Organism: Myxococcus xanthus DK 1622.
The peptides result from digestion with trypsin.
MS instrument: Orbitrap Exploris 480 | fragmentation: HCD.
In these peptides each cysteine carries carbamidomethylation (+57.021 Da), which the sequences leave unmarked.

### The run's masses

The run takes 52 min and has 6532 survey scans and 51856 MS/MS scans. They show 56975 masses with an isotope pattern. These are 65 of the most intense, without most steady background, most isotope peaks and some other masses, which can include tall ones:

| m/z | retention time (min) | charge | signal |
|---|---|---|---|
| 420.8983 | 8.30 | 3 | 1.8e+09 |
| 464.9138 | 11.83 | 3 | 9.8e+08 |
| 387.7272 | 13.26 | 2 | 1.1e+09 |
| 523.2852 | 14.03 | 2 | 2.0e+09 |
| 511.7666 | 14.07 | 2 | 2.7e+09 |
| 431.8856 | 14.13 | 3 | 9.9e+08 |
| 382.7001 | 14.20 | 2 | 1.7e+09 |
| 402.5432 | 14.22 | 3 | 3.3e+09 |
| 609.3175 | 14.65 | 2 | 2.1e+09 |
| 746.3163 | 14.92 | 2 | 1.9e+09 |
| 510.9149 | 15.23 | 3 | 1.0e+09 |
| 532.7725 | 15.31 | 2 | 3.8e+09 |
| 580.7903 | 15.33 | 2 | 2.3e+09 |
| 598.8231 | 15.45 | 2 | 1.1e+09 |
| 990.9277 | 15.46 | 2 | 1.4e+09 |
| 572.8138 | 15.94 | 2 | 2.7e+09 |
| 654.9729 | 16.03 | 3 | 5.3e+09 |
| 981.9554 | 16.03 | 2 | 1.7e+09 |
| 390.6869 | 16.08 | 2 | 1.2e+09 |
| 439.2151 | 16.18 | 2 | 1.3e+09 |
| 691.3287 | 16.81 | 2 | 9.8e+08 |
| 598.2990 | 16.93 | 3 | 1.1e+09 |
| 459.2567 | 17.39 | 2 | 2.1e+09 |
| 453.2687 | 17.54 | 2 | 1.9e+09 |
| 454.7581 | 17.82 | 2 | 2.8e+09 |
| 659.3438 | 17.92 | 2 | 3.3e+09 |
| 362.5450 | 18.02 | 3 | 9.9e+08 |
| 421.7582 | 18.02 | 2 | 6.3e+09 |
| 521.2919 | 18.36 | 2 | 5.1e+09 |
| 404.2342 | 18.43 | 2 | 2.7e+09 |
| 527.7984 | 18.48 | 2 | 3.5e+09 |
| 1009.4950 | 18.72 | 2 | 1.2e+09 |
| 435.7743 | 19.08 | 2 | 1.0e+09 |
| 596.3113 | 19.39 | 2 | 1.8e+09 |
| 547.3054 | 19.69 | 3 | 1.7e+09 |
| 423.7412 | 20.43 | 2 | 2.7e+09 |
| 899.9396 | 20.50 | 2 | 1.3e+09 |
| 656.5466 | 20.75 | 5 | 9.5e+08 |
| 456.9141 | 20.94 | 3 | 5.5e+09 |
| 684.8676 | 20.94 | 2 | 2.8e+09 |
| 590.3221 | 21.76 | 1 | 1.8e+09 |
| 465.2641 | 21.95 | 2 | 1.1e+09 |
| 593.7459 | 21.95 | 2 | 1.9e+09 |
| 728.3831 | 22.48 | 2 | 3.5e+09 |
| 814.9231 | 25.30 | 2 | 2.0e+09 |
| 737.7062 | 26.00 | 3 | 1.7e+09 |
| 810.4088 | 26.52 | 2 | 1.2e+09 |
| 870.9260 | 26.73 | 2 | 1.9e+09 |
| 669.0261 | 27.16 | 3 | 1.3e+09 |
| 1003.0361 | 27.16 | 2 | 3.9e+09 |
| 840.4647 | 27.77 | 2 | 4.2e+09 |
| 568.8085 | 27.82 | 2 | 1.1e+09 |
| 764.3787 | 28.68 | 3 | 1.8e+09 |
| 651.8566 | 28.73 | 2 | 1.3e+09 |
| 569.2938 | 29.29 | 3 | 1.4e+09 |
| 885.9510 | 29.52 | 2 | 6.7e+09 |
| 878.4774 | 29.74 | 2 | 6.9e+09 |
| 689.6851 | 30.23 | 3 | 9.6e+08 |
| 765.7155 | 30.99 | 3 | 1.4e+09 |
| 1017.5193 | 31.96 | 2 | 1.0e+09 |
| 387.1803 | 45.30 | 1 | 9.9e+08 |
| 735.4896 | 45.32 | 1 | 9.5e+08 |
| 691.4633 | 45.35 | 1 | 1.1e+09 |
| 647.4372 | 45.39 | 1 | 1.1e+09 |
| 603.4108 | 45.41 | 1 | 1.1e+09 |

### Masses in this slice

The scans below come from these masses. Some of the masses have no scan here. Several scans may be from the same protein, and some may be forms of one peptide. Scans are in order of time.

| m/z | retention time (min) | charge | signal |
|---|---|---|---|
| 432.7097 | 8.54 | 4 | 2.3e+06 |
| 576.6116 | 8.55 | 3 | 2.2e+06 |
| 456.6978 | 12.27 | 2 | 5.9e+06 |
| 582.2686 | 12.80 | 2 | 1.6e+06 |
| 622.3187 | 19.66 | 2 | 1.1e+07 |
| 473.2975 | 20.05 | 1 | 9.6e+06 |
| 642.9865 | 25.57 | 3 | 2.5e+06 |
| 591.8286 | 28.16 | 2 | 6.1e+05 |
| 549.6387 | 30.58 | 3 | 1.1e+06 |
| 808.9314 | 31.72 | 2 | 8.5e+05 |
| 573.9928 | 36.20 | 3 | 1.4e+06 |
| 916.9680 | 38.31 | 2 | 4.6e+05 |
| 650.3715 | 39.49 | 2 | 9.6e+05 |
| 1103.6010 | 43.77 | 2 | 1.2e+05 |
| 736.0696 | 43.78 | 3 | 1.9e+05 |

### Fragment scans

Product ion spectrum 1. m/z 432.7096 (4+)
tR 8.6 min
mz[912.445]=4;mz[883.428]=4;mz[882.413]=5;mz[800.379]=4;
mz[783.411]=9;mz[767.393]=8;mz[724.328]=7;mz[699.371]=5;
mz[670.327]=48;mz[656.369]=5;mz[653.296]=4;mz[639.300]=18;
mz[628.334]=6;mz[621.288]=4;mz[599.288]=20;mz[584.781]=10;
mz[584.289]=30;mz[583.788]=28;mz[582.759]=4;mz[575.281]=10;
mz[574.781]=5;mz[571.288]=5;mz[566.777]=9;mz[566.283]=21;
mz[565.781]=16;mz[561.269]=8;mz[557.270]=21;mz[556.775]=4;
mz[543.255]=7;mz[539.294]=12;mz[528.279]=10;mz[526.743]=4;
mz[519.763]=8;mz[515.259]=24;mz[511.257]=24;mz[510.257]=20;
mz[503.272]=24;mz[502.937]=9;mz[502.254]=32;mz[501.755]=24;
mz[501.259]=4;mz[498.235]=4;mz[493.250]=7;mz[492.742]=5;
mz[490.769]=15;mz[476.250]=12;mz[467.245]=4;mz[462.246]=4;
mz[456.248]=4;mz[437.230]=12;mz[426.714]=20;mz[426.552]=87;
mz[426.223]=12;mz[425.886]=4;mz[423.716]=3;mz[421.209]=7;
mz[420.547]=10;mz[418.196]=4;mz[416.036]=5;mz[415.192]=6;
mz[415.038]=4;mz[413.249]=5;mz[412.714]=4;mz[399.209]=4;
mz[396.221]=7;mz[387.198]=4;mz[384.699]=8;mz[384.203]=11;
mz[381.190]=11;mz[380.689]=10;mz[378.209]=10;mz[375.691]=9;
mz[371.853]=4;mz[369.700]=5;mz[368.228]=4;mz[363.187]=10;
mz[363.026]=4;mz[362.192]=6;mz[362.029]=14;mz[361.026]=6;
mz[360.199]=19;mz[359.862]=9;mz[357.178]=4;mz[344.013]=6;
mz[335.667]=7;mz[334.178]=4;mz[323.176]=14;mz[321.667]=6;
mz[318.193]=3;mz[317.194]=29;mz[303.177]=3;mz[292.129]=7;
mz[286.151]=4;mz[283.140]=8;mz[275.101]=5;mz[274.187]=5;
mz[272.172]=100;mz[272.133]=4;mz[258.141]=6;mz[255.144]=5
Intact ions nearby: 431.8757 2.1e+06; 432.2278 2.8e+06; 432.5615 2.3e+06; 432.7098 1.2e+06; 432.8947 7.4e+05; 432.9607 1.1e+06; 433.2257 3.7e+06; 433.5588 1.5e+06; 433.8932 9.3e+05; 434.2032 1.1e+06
Interpreted peaks: 317.194 -> y3 +AAR, 561.269 -> y5 +ED, 415.192 -> y11^3, 800.379 -> y15^2, 362.192 -> b7^2, 426.714 -> b8^2 +E, 476.250 -> b9^2 +V, 519.763 -> b10^2 +S, 584.289 -> b11^2 +E, 543.255 -> y5-18, 272.133 -> y5-18^2, 396.221 -> b4-18, 418.196 -> b8-17^2, 467.245 -> b9-18^2, 511.257 -> b10-17^2, 575.281 -> b11-18^2
Proposed peptide: KVADATHEVSEEDAAR (98%)
Probably mixed in: GGQRAEALQDPR (3+, m/z 433.22): 272.172 -> y2, 387.198 -> y3, 399.209 -> b4, 515.259 -> y4, 599.288 -> b6, 670.327 -> b7, 783.411 -> b8

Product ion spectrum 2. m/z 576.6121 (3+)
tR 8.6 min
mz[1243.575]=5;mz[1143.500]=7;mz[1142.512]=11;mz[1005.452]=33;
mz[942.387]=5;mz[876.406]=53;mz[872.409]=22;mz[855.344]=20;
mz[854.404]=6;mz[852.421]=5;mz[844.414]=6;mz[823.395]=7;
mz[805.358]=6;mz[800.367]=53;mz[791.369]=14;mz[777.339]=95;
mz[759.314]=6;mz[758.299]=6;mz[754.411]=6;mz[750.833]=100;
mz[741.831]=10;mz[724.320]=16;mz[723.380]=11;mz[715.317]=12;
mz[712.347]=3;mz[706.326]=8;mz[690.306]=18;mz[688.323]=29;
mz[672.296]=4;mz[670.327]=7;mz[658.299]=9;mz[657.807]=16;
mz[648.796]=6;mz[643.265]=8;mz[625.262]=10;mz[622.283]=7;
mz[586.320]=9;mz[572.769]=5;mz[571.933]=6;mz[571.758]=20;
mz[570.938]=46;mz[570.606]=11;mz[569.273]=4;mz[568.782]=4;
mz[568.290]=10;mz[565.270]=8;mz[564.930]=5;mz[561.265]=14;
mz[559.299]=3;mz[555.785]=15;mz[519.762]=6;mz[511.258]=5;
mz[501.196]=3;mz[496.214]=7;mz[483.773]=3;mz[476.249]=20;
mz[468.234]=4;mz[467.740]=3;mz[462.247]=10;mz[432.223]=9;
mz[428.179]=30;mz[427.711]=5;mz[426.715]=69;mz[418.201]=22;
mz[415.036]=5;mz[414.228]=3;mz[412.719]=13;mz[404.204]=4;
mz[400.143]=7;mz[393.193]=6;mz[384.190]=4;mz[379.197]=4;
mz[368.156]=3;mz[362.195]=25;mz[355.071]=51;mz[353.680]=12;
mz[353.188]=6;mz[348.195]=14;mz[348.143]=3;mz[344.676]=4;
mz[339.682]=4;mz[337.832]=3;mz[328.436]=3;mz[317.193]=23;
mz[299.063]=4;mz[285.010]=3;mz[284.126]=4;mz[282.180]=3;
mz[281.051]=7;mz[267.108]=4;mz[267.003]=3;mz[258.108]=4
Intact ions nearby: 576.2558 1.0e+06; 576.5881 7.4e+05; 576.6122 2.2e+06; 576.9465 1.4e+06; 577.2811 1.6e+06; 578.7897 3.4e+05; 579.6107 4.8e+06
The same neutral mass as scan 1, at another charge and at about the same time. Shared peaks include that scan's b7^2, b8^2, b9^2, b10^2, y3, y5 and y15^2.
Interpreted peaks: 317.193 -> y3 +AAR, 432.223 -> y4 +D, 561.265 -> y5 +E, 690.306 -> y6 +E, 777.339 -> y7 +S, 876.406 -> y8 +V, 1005.452 -> y9 +E, 1142.512 -> y10 +H, 571.758 -> y10^2, 1243.575 -> y11 +T, 622.283 -> y11^2, 657.807 -> y12^2 +A, 715.317 -> y13^2 +D, 750.833 -> y14^2 +A, 800.367 -> y15^2 +V, 586.320 -> b6, 723.380 -> b7 +H, 362.195 -> b7^2, 852.421 -> b8 +E, 426.715 -> b8^2, 476.249 -> b9^2 +V, 519.762 -> b10^2 +S, 706.326 -> b13^2 +EED, 741.831 -> b14^2 +A, 672.296 -> y6-18, 791.369 -> y15-18^2, 282.180 -> b3-17, 353.188 -> b7-18^2, 353.680 -> b7-17^2, 418.201 -> b8-17^2, 467.740 -> b9-17^2, 511.258 -> b10-17^2, 570.606 -> precursor-18^3, 570.938 -> precursor-17^3, 258.108 -> int ADA, 267.108 -> int HE, 368.156 -> int THE
Proposed peptide: KVADATHEVSEEDAAR (99%)

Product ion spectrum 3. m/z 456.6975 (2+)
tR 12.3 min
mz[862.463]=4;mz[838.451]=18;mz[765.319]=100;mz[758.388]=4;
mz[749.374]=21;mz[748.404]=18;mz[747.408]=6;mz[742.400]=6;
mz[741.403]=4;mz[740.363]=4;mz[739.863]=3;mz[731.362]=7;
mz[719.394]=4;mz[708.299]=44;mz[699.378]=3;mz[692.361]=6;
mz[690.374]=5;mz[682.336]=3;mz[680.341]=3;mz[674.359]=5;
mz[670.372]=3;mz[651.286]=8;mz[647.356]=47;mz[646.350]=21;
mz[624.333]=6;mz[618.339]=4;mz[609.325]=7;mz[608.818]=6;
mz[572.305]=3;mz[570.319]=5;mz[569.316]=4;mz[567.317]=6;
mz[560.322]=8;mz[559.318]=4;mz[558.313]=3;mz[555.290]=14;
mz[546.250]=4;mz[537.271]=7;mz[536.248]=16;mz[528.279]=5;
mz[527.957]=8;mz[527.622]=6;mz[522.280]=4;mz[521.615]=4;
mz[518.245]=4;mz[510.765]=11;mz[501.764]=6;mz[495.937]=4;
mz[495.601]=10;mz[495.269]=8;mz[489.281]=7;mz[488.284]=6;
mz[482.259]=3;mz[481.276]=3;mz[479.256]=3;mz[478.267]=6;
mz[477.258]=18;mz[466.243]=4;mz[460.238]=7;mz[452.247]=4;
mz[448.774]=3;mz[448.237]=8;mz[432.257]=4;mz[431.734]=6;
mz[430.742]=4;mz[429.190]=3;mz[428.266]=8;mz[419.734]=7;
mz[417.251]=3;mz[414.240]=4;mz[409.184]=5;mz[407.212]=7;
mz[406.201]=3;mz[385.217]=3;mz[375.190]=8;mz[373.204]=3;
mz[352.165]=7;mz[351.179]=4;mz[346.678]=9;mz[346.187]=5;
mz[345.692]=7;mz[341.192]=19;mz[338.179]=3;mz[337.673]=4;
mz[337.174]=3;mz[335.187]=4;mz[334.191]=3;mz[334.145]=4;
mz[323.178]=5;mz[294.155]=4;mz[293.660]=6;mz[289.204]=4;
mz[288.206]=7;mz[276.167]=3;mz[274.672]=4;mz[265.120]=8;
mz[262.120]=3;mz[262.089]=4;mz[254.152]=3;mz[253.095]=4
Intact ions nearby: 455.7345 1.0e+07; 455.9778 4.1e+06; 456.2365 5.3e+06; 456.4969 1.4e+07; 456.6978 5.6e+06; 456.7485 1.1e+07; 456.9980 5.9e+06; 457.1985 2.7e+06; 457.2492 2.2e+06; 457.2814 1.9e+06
Interpreted peaks: 276.167 -> y2 +TR, 407.212 -> y3 +M, 536.248 -> y4 +E, 651.286 -> y5 +D, 708.299 -> y6 +G, 765.319 -> y7 +G, 262.120 -> b3 +FGG, 518.245 -> y4-18
Proposed peptide: FGGDEMTR (99%)
Probably mixed in: M(+15.99)VINMGPSHPATHGTVR (4+, m/z 455.98): 432.257 -> y4, 569.316 -> y5, 741.403 -> y7, 838.451 -> y8

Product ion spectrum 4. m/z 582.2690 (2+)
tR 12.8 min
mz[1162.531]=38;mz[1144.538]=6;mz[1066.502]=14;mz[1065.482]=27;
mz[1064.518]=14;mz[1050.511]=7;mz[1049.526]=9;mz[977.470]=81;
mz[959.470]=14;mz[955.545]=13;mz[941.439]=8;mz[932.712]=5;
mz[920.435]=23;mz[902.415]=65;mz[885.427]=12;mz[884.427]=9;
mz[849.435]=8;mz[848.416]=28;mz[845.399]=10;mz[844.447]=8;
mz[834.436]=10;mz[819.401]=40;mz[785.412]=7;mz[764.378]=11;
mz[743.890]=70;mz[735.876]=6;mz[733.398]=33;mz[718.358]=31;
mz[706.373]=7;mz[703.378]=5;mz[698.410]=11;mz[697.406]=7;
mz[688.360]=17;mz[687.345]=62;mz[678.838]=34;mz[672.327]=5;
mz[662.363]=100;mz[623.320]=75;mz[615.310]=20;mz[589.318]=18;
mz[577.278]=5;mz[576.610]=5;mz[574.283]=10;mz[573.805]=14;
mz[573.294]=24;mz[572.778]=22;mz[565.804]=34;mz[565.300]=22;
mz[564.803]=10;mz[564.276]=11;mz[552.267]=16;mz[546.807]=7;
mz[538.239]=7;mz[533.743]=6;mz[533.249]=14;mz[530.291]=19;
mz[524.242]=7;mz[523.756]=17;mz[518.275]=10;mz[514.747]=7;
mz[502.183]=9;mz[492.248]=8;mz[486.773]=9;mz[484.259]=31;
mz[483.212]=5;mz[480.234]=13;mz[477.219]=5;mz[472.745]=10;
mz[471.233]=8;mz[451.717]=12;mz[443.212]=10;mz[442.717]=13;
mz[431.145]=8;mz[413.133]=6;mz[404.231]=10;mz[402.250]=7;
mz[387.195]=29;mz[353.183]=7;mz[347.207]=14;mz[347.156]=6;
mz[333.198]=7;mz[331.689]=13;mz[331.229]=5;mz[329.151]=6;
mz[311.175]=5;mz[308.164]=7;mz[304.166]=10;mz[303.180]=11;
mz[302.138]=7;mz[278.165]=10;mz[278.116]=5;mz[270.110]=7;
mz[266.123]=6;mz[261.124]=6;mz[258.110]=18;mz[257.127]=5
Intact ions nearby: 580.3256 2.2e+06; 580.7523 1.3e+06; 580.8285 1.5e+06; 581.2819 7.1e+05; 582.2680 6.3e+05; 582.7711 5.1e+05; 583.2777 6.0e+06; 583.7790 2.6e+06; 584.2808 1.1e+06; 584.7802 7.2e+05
Interpreted peaks: 303.180 -> y2 +QR, 402.250 -> y3 +V, 565.300 -> y4 +Y, 662.363 -> y5 +P, 331.689 -> y5^2, 733.398 -> y6 +A, 848.416 -> y7 +D, 977.470 -> y8 +E, 431.145 -> b4, 502.183 -> b5 +A, 959.470 -> y8-18, 480.234 -> y8-18^2, 538.239 -> y9-17^2, 413.133 -> b4-18
Proposed peptide: ADEDAPYVQR (99%)

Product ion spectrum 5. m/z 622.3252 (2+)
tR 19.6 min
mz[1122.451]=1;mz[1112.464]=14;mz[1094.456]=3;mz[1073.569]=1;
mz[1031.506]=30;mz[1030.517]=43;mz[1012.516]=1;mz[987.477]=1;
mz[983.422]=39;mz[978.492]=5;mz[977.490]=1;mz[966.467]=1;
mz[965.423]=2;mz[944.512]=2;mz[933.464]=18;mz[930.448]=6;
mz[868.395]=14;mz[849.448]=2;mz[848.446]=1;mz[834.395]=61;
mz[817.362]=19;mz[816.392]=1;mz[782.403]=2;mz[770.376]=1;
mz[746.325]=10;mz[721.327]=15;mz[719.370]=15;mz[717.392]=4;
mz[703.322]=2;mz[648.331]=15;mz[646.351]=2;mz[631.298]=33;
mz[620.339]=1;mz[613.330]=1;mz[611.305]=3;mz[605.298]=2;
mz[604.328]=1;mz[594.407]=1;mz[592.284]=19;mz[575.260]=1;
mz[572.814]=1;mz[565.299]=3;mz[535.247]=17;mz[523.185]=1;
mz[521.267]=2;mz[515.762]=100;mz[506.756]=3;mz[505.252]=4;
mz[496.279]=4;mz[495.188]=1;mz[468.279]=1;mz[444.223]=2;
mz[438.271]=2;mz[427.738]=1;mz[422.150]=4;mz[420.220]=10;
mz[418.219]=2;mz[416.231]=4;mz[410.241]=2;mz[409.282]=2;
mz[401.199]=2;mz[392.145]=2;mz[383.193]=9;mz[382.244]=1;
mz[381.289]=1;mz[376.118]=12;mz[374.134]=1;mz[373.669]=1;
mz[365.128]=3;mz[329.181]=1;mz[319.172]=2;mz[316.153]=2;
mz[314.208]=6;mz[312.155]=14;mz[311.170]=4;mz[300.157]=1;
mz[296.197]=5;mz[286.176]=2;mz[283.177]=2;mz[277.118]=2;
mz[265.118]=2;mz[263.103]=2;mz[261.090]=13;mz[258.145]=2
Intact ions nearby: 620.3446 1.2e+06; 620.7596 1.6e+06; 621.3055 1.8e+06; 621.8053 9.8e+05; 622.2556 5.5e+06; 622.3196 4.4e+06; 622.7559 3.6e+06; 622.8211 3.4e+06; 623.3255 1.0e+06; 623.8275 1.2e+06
Interpreted peaks: 631.298 -> y5, 316.153 -> y5^2, 746.325 -> y6 +D, 373.669 -> y6^2, 817.362 -> y7 +A, 930.448 -> y8 +L, 314.208 -> b3 +LVT, 296.197 -> b3-18, 409.282 -> b4-18
Proposed peptide: LVTLADPCQAR (99%)
Probably mixed in: GGVPVDALDTSGR (2+, m/z 622.32): 311.170 -> b4, 319.172 -> y3, 410.241 -> b5, 420.220 -> y4, 535.247 -> y5, 648.331 -> y6, 719.370 -> y7, 834.395 -> y8, 933.464 -> y9, 1030.517 -> y10

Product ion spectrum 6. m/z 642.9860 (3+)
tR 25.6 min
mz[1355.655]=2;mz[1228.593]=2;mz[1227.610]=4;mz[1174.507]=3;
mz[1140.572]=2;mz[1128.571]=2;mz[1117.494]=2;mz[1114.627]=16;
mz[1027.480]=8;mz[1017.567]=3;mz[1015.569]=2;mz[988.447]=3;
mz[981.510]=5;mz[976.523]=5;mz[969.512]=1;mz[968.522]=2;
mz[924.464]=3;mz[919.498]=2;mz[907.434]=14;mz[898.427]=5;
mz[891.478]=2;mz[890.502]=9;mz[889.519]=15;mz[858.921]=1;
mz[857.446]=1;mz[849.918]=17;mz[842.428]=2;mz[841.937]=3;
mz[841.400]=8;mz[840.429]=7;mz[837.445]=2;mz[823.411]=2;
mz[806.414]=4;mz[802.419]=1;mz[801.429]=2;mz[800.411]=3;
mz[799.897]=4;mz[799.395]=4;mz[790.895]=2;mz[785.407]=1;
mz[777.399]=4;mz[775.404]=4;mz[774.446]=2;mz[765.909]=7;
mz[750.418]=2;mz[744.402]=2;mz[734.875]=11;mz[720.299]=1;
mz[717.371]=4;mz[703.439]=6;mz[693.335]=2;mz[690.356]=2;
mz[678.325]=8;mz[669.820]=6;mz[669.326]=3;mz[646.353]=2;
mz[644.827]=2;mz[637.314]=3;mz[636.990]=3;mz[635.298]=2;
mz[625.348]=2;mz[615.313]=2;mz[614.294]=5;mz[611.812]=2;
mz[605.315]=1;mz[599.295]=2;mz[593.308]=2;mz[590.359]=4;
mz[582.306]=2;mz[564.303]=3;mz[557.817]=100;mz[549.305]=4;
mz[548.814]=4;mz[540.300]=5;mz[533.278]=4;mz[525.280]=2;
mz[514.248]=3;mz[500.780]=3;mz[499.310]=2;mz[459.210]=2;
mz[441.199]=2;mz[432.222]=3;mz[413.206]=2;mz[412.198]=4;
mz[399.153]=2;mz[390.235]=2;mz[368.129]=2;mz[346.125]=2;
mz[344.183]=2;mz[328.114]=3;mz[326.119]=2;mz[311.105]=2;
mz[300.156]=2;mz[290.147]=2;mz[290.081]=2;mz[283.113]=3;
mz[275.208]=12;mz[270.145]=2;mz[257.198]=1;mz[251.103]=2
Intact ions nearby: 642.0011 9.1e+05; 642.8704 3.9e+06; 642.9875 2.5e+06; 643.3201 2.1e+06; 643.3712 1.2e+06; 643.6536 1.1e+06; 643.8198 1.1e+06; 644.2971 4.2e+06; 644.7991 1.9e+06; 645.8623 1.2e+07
Interpreted peaks: 290.147 -> y2 +DR, 432.222 -> y4 +AA, 533.278 -> y5 +T, 646.353 -> y6 +L, 775.404 -> y7 +E, 1027.480 -> y9 +HD, 514.248 -> y9^2, 1140.572 -> y10 +L, 1227.610 -> y11 +S, 614.294 -> y11^2, 1355.655 -> y12 +Q, 678.325 -> y12^2, 734.875 -> y13^2 +L, 799.395 -> y14^2 +E, 849.918 -> y15^2 +T, 907.434 -> y16^2 +D, 459.210 -> b4, 669.326 -> y12-18^2, 669.820 -> y12-17^2, 790.895 -> y14-17^2, 841.400 -> y15-17^2, 898.427 -> y16-18^2, 441.199 -> b4-18, 636.990 -> precursor-18^3, 637.314 -> precursor-17^3, 328.114 -> int DTE-18, 344.183 -> int TEL, 346.125 -> int DTE, 799.897 -> y14^2 iso1
Proposed peptide: IDTELQSLHDELTAADR (99%)
Probably mixed in: GIPQWISLDKK (2+, m/z 642.87): 275.208 -> y2, 390.235 -> y3, 582.306 -> b5, 703.439 -> y6, 889.519 -> y7, 1114.627 -> y9

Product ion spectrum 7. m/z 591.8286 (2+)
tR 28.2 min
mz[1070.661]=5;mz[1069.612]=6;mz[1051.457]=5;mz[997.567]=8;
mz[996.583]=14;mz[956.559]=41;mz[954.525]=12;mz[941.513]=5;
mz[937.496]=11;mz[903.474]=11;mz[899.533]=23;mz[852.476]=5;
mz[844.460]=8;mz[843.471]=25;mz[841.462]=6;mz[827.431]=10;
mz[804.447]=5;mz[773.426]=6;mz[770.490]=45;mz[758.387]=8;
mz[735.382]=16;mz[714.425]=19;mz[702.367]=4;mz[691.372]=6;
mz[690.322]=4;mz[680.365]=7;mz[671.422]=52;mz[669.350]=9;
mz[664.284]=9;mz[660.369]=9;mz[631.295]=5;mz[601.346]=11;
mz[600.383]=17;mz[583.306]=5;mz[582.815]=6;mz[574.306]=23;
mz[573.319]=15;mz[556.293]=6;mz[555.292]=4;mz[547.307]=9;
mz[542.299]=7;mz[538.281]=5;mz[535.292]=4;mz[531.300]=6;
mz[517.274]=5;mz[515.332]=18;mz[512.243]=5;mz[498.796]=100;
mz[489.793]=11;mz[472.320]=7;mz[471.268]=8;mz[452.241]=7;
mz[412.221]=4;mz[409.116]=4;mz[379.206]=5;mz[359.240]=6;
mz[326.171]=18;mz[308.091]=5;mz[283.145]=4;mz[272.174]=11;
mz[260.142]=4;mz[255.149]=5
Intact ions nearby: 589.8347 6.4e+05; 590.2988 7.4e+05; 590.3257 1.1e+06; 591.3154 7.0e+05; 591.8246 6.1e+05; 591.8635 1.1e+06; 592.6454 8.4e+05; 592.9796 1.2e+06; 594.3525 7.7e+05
Interpreted peaks: 359.240 -> y3 +LAR, 472.320 -> y4 +L, 600.383 -> y5 +Q, 671.422 -> y6 +A, 770.490 -> y7 +V, 899.533 -> y8 +E, 996.583 -> y9 +P, 498.796 -> y9^2, 937.496 -> b9, 489.793 -> y9-18^2, 326.171 -> int PEV
Proposed peptide: DAPEVAQLLAR (99%)

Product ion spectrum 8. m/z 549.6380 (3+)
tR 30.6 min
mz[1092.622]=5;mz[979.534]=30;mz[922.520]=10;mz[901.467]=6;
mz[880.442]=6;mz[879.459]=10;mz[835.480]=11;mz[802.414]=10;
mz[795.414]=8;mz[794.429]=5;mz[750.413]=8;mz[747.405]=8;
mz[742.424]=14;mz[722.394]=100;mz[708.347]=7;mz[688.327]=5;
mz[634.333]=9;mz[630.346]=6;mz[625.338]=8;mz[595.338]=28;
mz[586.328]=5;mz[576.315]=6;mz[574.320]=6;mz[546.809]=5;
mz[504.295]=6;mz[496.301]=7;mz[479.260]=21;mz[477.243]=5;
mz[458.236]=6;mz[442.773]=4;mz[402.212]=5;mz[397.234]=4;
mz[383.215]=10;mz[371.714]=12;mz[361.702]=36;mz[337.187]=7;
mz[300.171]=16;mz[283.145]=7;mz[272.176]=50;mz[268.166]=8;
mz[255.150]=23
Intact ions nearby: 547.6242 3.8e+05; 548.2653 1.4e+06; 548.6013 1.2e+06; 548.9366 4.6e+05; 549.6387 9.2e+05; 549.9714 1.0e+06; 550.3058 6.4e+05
Interpreted peaks: 383.215 -> y3 +HAR, 496.301 -> y4 +I, 625.338 -> y5 +E, 722.394 -> y6 +P, 361.702 -> y6^2, 835.480 -> y7 +L, 922.520 -> y8 +S, 979.534 -> y9 +G, 1092.622 -> y10 +L, 546.809 -> y10^2, 595.338 -> y11^2 +P, 300.171 -> b2 +WL, 458.236 -> b4 +AS, 586.328 -> y11-18^2, 630.346 -> y12-17^2, 794.429 -> b8-18, 272.176 -> a2, 268.166 -> int PLG, 477.243 -> int PEIH
Proposed peptide: WLASPLGSLPEIHAR (99%)

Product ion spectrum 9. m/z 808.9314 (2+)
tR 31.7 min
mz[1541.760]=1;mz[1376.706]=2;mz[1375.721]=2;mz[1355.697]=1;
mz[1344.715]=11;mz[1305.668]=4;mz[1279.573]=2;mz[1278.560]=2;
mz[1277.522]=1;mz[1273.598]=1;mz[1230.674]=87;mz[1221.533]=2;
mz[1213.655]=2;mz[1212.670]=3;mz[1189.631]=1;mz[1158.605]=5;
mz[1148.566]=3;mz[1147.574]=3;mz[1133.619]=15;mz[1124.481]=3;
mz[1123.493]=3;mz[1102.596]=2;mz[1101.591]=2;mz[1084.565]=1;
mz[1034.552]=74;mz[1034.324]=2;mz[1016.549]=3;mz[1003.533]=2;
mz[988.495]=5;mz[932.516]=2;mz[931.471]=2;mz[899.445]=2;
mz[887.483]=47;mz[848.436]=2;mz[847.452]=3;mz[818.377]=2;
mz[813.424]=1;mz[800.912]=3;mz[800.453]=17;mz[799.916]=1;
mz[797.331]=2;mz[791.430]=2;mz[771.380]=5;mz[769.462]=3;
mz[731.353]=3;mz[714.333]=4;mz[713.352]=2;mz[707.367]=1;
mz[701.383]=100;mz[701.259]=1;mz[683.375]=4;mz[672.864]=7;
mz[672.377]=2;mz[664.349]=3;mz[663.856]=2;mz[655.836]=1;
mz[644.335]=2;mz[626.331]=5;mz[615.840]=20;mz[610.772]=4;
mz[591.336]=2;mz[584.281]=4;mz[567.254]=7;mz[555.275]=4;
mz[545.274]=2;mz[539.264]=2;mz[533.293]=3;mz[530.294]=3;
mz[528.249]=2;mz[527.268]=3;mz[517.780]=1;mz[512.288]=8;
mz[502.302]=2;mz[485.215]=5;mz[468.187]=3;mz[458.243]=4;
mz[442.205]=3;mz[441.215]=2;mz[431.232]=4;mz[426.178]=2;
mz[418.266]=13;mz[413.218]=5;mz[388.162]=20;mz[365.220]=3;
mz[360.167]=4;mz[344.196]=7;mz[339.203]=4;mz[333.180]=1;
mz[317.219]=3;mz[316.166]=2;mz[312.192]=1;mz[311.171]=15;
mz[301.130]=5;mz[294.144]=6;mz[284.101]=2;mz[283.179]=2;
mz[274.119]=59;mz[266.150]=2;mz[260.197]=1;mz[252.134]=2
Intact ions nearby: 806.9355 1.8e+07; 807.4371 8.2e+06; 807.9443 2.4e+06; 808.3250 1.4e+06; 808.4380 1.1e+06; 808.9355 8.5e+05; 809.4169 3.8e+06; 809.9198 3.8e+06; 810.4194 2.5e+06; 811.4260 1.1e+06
Interpreted peaks: 672.377 -> y8, 931.471 -> y10 +CV, 988.495 -> y11 +G, 1101.591 -> y12 +L, 1158.605 -> y13 +G, 1305.668 -> y14 +F, 312.192 -> b3 +TPL, 1084.565 -> y12-17, 799.916 -> precursor-18^2, 1102.596 -> y12 iso1
Proposed peptide: TPLFGLGCVAGAAGVAR (55%)

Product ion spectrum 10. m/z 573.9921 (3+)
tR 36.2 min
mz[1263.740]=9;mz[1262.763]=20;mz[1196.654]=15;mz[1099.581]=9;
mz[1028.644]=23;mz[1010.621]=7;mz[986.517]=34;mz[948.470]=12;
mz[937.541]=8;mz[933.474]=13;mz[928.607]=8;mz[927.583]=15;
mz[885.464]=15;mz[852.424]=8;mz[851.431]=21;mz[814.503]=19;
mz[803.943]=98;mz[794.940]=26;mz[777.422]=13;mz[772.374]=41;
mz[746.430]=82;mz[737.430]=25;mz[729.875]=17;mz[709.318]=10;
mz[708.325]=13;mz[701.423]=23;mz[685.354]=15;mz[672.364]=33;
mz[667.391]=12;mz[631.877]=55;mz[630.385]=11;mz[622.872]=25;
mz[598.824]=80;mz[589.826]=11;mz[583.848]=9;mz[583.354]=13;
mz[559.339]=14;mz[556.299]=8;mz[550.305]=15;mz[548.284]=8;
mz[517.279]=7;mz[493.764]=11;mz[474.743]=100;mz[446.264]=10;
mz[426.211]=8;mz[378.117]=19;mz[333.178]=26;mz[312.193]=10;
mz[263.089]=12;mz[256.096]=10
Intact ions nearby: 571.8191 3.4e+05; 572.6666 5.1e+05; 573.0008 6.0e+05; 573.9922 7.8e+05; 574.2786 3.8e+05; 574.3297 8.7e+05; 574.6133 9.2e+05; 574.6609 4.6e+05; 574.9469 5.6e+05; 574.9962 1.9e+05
Interpreted peaks: 333.178 -> y3 +GEK, 446.264 -> y4 +L, 559.339 -> y5 +L, 630.385 -> y6 +A, 701.423 -> y7 +A, 814.503 -> y8 +L, 927.583 -> y9 +L, 1028.644 -> y10 +T, 583.354 -> y11^2 +H, 1262.763 -> y12 +P, 631.877 -> y12^2, 667.391 -> y13^2 +A, 746.430 -> y15^2 +GT, 803.943 -> y16^2 +D, 1010.621 -> y10-18, 622.872 -> y12-18^2, 737.430 -> y15-18^2, 794.940 -> y16-18^2
Proposed peptide: LDGTAPHTLLAALLGEK (99%)
Probably mixed in: MMDFPLTLSHLMER (3+, m/z 574.28): 263.089 -> b2, 378.117 -> b3, 548.284 -> y4, 772.374 -> y6, 885.464 -> y7, 1196.654 -> y10

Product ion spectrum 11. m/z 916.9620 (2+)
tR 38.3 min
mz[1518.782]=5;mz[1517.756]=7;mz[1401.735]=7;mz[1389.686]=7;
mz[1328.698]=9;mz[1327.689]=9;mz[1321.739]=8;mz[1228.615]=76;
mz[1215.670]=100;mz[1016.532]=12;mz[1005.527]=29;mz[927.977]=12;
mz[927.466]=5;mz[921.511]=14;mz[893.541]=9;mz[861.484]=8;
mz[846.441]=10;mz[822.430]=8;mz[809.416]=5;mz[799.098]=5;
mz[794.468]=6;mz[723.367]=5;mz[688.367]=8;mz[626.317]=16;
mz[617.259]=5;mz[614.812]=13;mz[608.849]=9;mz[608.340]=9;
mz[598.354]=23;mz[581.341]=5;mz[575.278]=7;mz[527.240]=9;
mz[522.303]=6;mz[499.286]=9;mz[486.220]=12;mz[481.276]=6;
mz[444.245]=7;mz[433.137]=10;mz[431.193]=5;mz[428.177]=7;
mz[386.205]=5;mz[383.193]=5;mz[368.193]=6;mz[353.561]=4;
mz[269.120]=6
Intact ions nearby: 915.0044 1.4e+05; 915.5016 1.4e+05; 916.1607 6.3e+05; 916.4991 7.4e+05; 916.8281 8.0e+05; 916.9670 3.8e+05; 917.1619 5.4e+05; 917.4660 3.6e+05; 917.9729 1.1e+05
Interpreted peaks: 522.303 -> y4, 861.484 -> y7 +PLE, 1005.527 -> y9 +SG, 1215.670 -> y11 +PI, 608.340 -> y11^2, 1401.735 -> y13 +GE, 431.193 -> b4, 617.259 -> b6 +GE, 1327.689 -> y12-17, 433.137 -> int MDGE, 1328.698 -> y12-17 iso1
Proposed peptide: ALMDGEPISGPLESFLR as its M+1 isotope (70%)

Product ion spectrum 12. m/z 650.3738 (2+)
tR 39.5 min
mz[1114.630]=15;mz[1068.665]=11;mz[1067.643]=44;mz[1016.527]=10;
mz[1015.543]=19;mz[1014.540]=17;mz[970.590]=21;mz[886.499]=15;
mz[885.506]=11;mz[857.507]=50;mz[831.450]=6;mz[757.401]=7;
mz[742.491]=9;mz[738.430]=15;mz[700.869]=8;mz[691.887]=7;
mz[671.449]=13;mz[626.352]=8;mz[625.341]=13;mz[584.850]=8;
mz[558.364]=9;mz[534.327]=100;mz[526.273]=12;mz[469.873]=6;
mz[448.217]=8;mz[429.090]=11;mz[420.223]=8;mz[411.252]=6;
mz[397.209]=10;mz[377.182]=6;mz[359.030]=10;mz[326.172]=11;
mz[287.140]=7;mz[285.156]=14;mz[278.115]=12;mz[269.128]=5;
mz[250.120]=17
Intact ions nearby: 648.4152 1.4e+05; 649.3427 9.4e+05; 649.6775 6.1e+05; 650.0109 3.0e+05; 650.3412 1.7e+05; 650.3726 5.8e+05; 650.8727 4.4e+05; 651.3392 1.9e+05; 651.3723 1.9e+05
Interpreted peaks: 558.364 -> y5, 671.449 -> y6 +L, 742.491 -> y7 +A, 857.507 -> y8 +D, 970.590 -> y9 +L, 1067.643 -> y10 +P, 534.327 -> y10^2, 584.850 -> y11^2 +T, 326.172 -> int PLD, 397.209 -> int PLDA
Proposed peptide: MTPLDALNLLAK (99%)

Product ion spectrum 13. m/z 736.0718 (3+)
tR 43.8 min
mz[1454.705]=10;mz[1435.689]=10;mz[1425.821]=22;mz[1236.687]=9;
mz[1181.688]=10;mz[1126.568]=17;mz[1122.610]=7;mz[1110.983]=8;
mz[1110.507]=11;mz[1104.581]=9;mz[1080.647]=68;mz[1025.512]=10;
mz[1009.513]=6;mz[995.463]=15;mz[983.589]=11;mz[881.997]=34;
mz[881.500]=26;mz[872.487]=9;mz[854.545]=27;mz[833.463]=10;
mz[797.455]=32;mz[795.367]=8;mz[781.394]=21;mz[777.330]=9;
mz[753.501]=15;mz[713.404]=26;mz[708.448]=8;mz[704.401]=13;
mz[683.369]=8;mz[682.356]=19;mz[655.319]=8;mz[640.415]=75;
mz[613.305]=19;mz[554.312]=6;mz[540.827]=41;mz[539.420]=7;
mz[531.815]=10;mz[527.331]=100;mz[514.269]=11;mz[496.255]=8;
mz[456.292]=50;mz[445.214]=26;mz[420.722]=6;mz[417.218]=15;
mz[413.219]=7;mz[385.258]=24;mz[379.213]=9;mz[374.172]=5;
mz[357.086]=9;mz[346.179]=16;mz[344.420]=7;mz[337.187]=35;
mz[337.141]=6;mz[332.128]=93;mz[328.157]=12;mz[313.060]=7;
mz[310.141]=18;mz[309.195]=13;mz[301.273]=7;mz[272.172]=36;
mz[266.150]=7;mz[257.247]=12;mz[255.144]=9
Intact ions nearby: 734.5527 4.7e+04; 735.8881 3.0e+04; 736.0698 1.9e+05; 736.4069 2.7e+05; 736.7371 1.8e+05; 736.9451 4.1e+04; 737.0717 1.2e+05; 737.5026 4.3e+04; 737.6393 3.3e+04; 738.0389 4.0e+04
Interpreted peaks: 272.172 -> y2 +PR, 385.258 -> y3 +I, 456.292 -> y4 +A, 527.331 -> y5 +A, 640.415 -> y6 +L, 753.501 -> y7 +L, 854.545 -> y8 +T, 983.589 -> y9 +E, 1080.647 -> y10 +P, 540.827 -> y10^2, 1181.688 -> y11 +T, 1425.821 -> y13 +PF, 713.404 -> y13^2, 797.455 -> y15^2 +PA, 881.500 -> y17^2 +PA, 332.128 -> b3 +AME, 445.214 -> b4 +L, 613.305 -> b6 +PA, 781.394 -> b8 +PA, 1025.512 -> b10 +PF, 1126.568 -> b11 +T, 255.144 -> y2-17, 531.815 -> y10-18^2, 704.401 -> y13-18^2, 872.487 -> y17-18^2, 1435.689 -> b14-18, 417.218 -> a4, 266.150 -> int PAP, 337.187 -> int PAPA, 346.179 -> int PFT, 374.172 -> int MEL, 413.219 -> int PAPF, 514.269 -> int PAPFT, 881.997 -> y17^2 iso1
Proposed peptide: AMELPAPAPFTPETLLAAIPR (99%)

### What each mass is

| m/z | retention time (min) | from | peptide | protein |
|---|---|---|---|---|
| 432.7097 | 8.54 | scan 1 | KVADATHEVSEEDAAR | recX |
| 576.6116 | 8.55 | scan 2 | KVADATHEVSEEDAAR | recX |
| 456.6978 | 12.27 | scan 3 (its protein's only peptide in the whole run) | FGGDEMTR | Uncharacterized protein (Q1DFY1) (rests on one peptide) |
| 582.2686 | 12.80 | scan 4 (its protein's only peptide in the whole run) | ADEDAPYVQR | Aconitate hydratase A (Q1DCT4) (rests on one peptide) |
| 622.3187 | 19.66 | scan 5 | LVTLADPCQAR | DNA helicase (Q1DEY4) |
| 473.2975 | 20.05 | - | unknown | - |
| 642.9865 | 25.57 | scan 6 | IDTELQSLHDELTAADR | DNA helicase (Q1DEY4) |
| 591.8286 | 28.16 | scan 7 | DAPEVAQLLAR | mutS |
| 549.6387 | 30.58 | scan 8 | WLASPLGSLPEIHAR | mutS |
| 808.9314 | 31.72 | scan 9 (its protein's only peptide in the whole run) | TPLFGLGCVAGAAGVAR (uncertain) | Chalcone/stilbene synthase family protein (Q1CXW7), if the peptide is right (rests on one peptide) |
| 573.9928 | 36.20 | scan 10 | LDGTAPHTLLAALLGEK | DNA helicase (Q1DEY4) |
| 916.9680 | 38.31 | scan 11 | ALMDGEPISGPLESFLR as its M+1 isotope (uncertain) | DNA helicase (Q1DEY4), if the peptide is right |
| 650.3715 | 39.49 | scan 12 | MTPLDALNLLAK | mutS |
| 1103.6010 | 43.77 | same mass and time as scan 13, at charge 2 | AMELPAPAPFTPETLLAAIPR | DNA helicase (Q1DEY4) |
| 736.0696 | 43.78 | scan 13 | AMELPAPAPFTPETLLAAIPR | DNA helicase (Q1DEY4) |

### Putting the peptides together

- Scans 5, 6, 10 and 13: 4 peptides of DNA helicase (MXAN_0520, Q1DEY4). These scans cover residues 34-50, 278-298, 375-385 and 490-506 of its 1516 residues. Scan 11 may belong here too.
- Scans 7, 8 and 12: 3 peptides of DNA mismatch repair protein MutS (mutS, Q1D5J6). These scans cover residues 188-198, 320-334 and 876-887 of its 893 residues.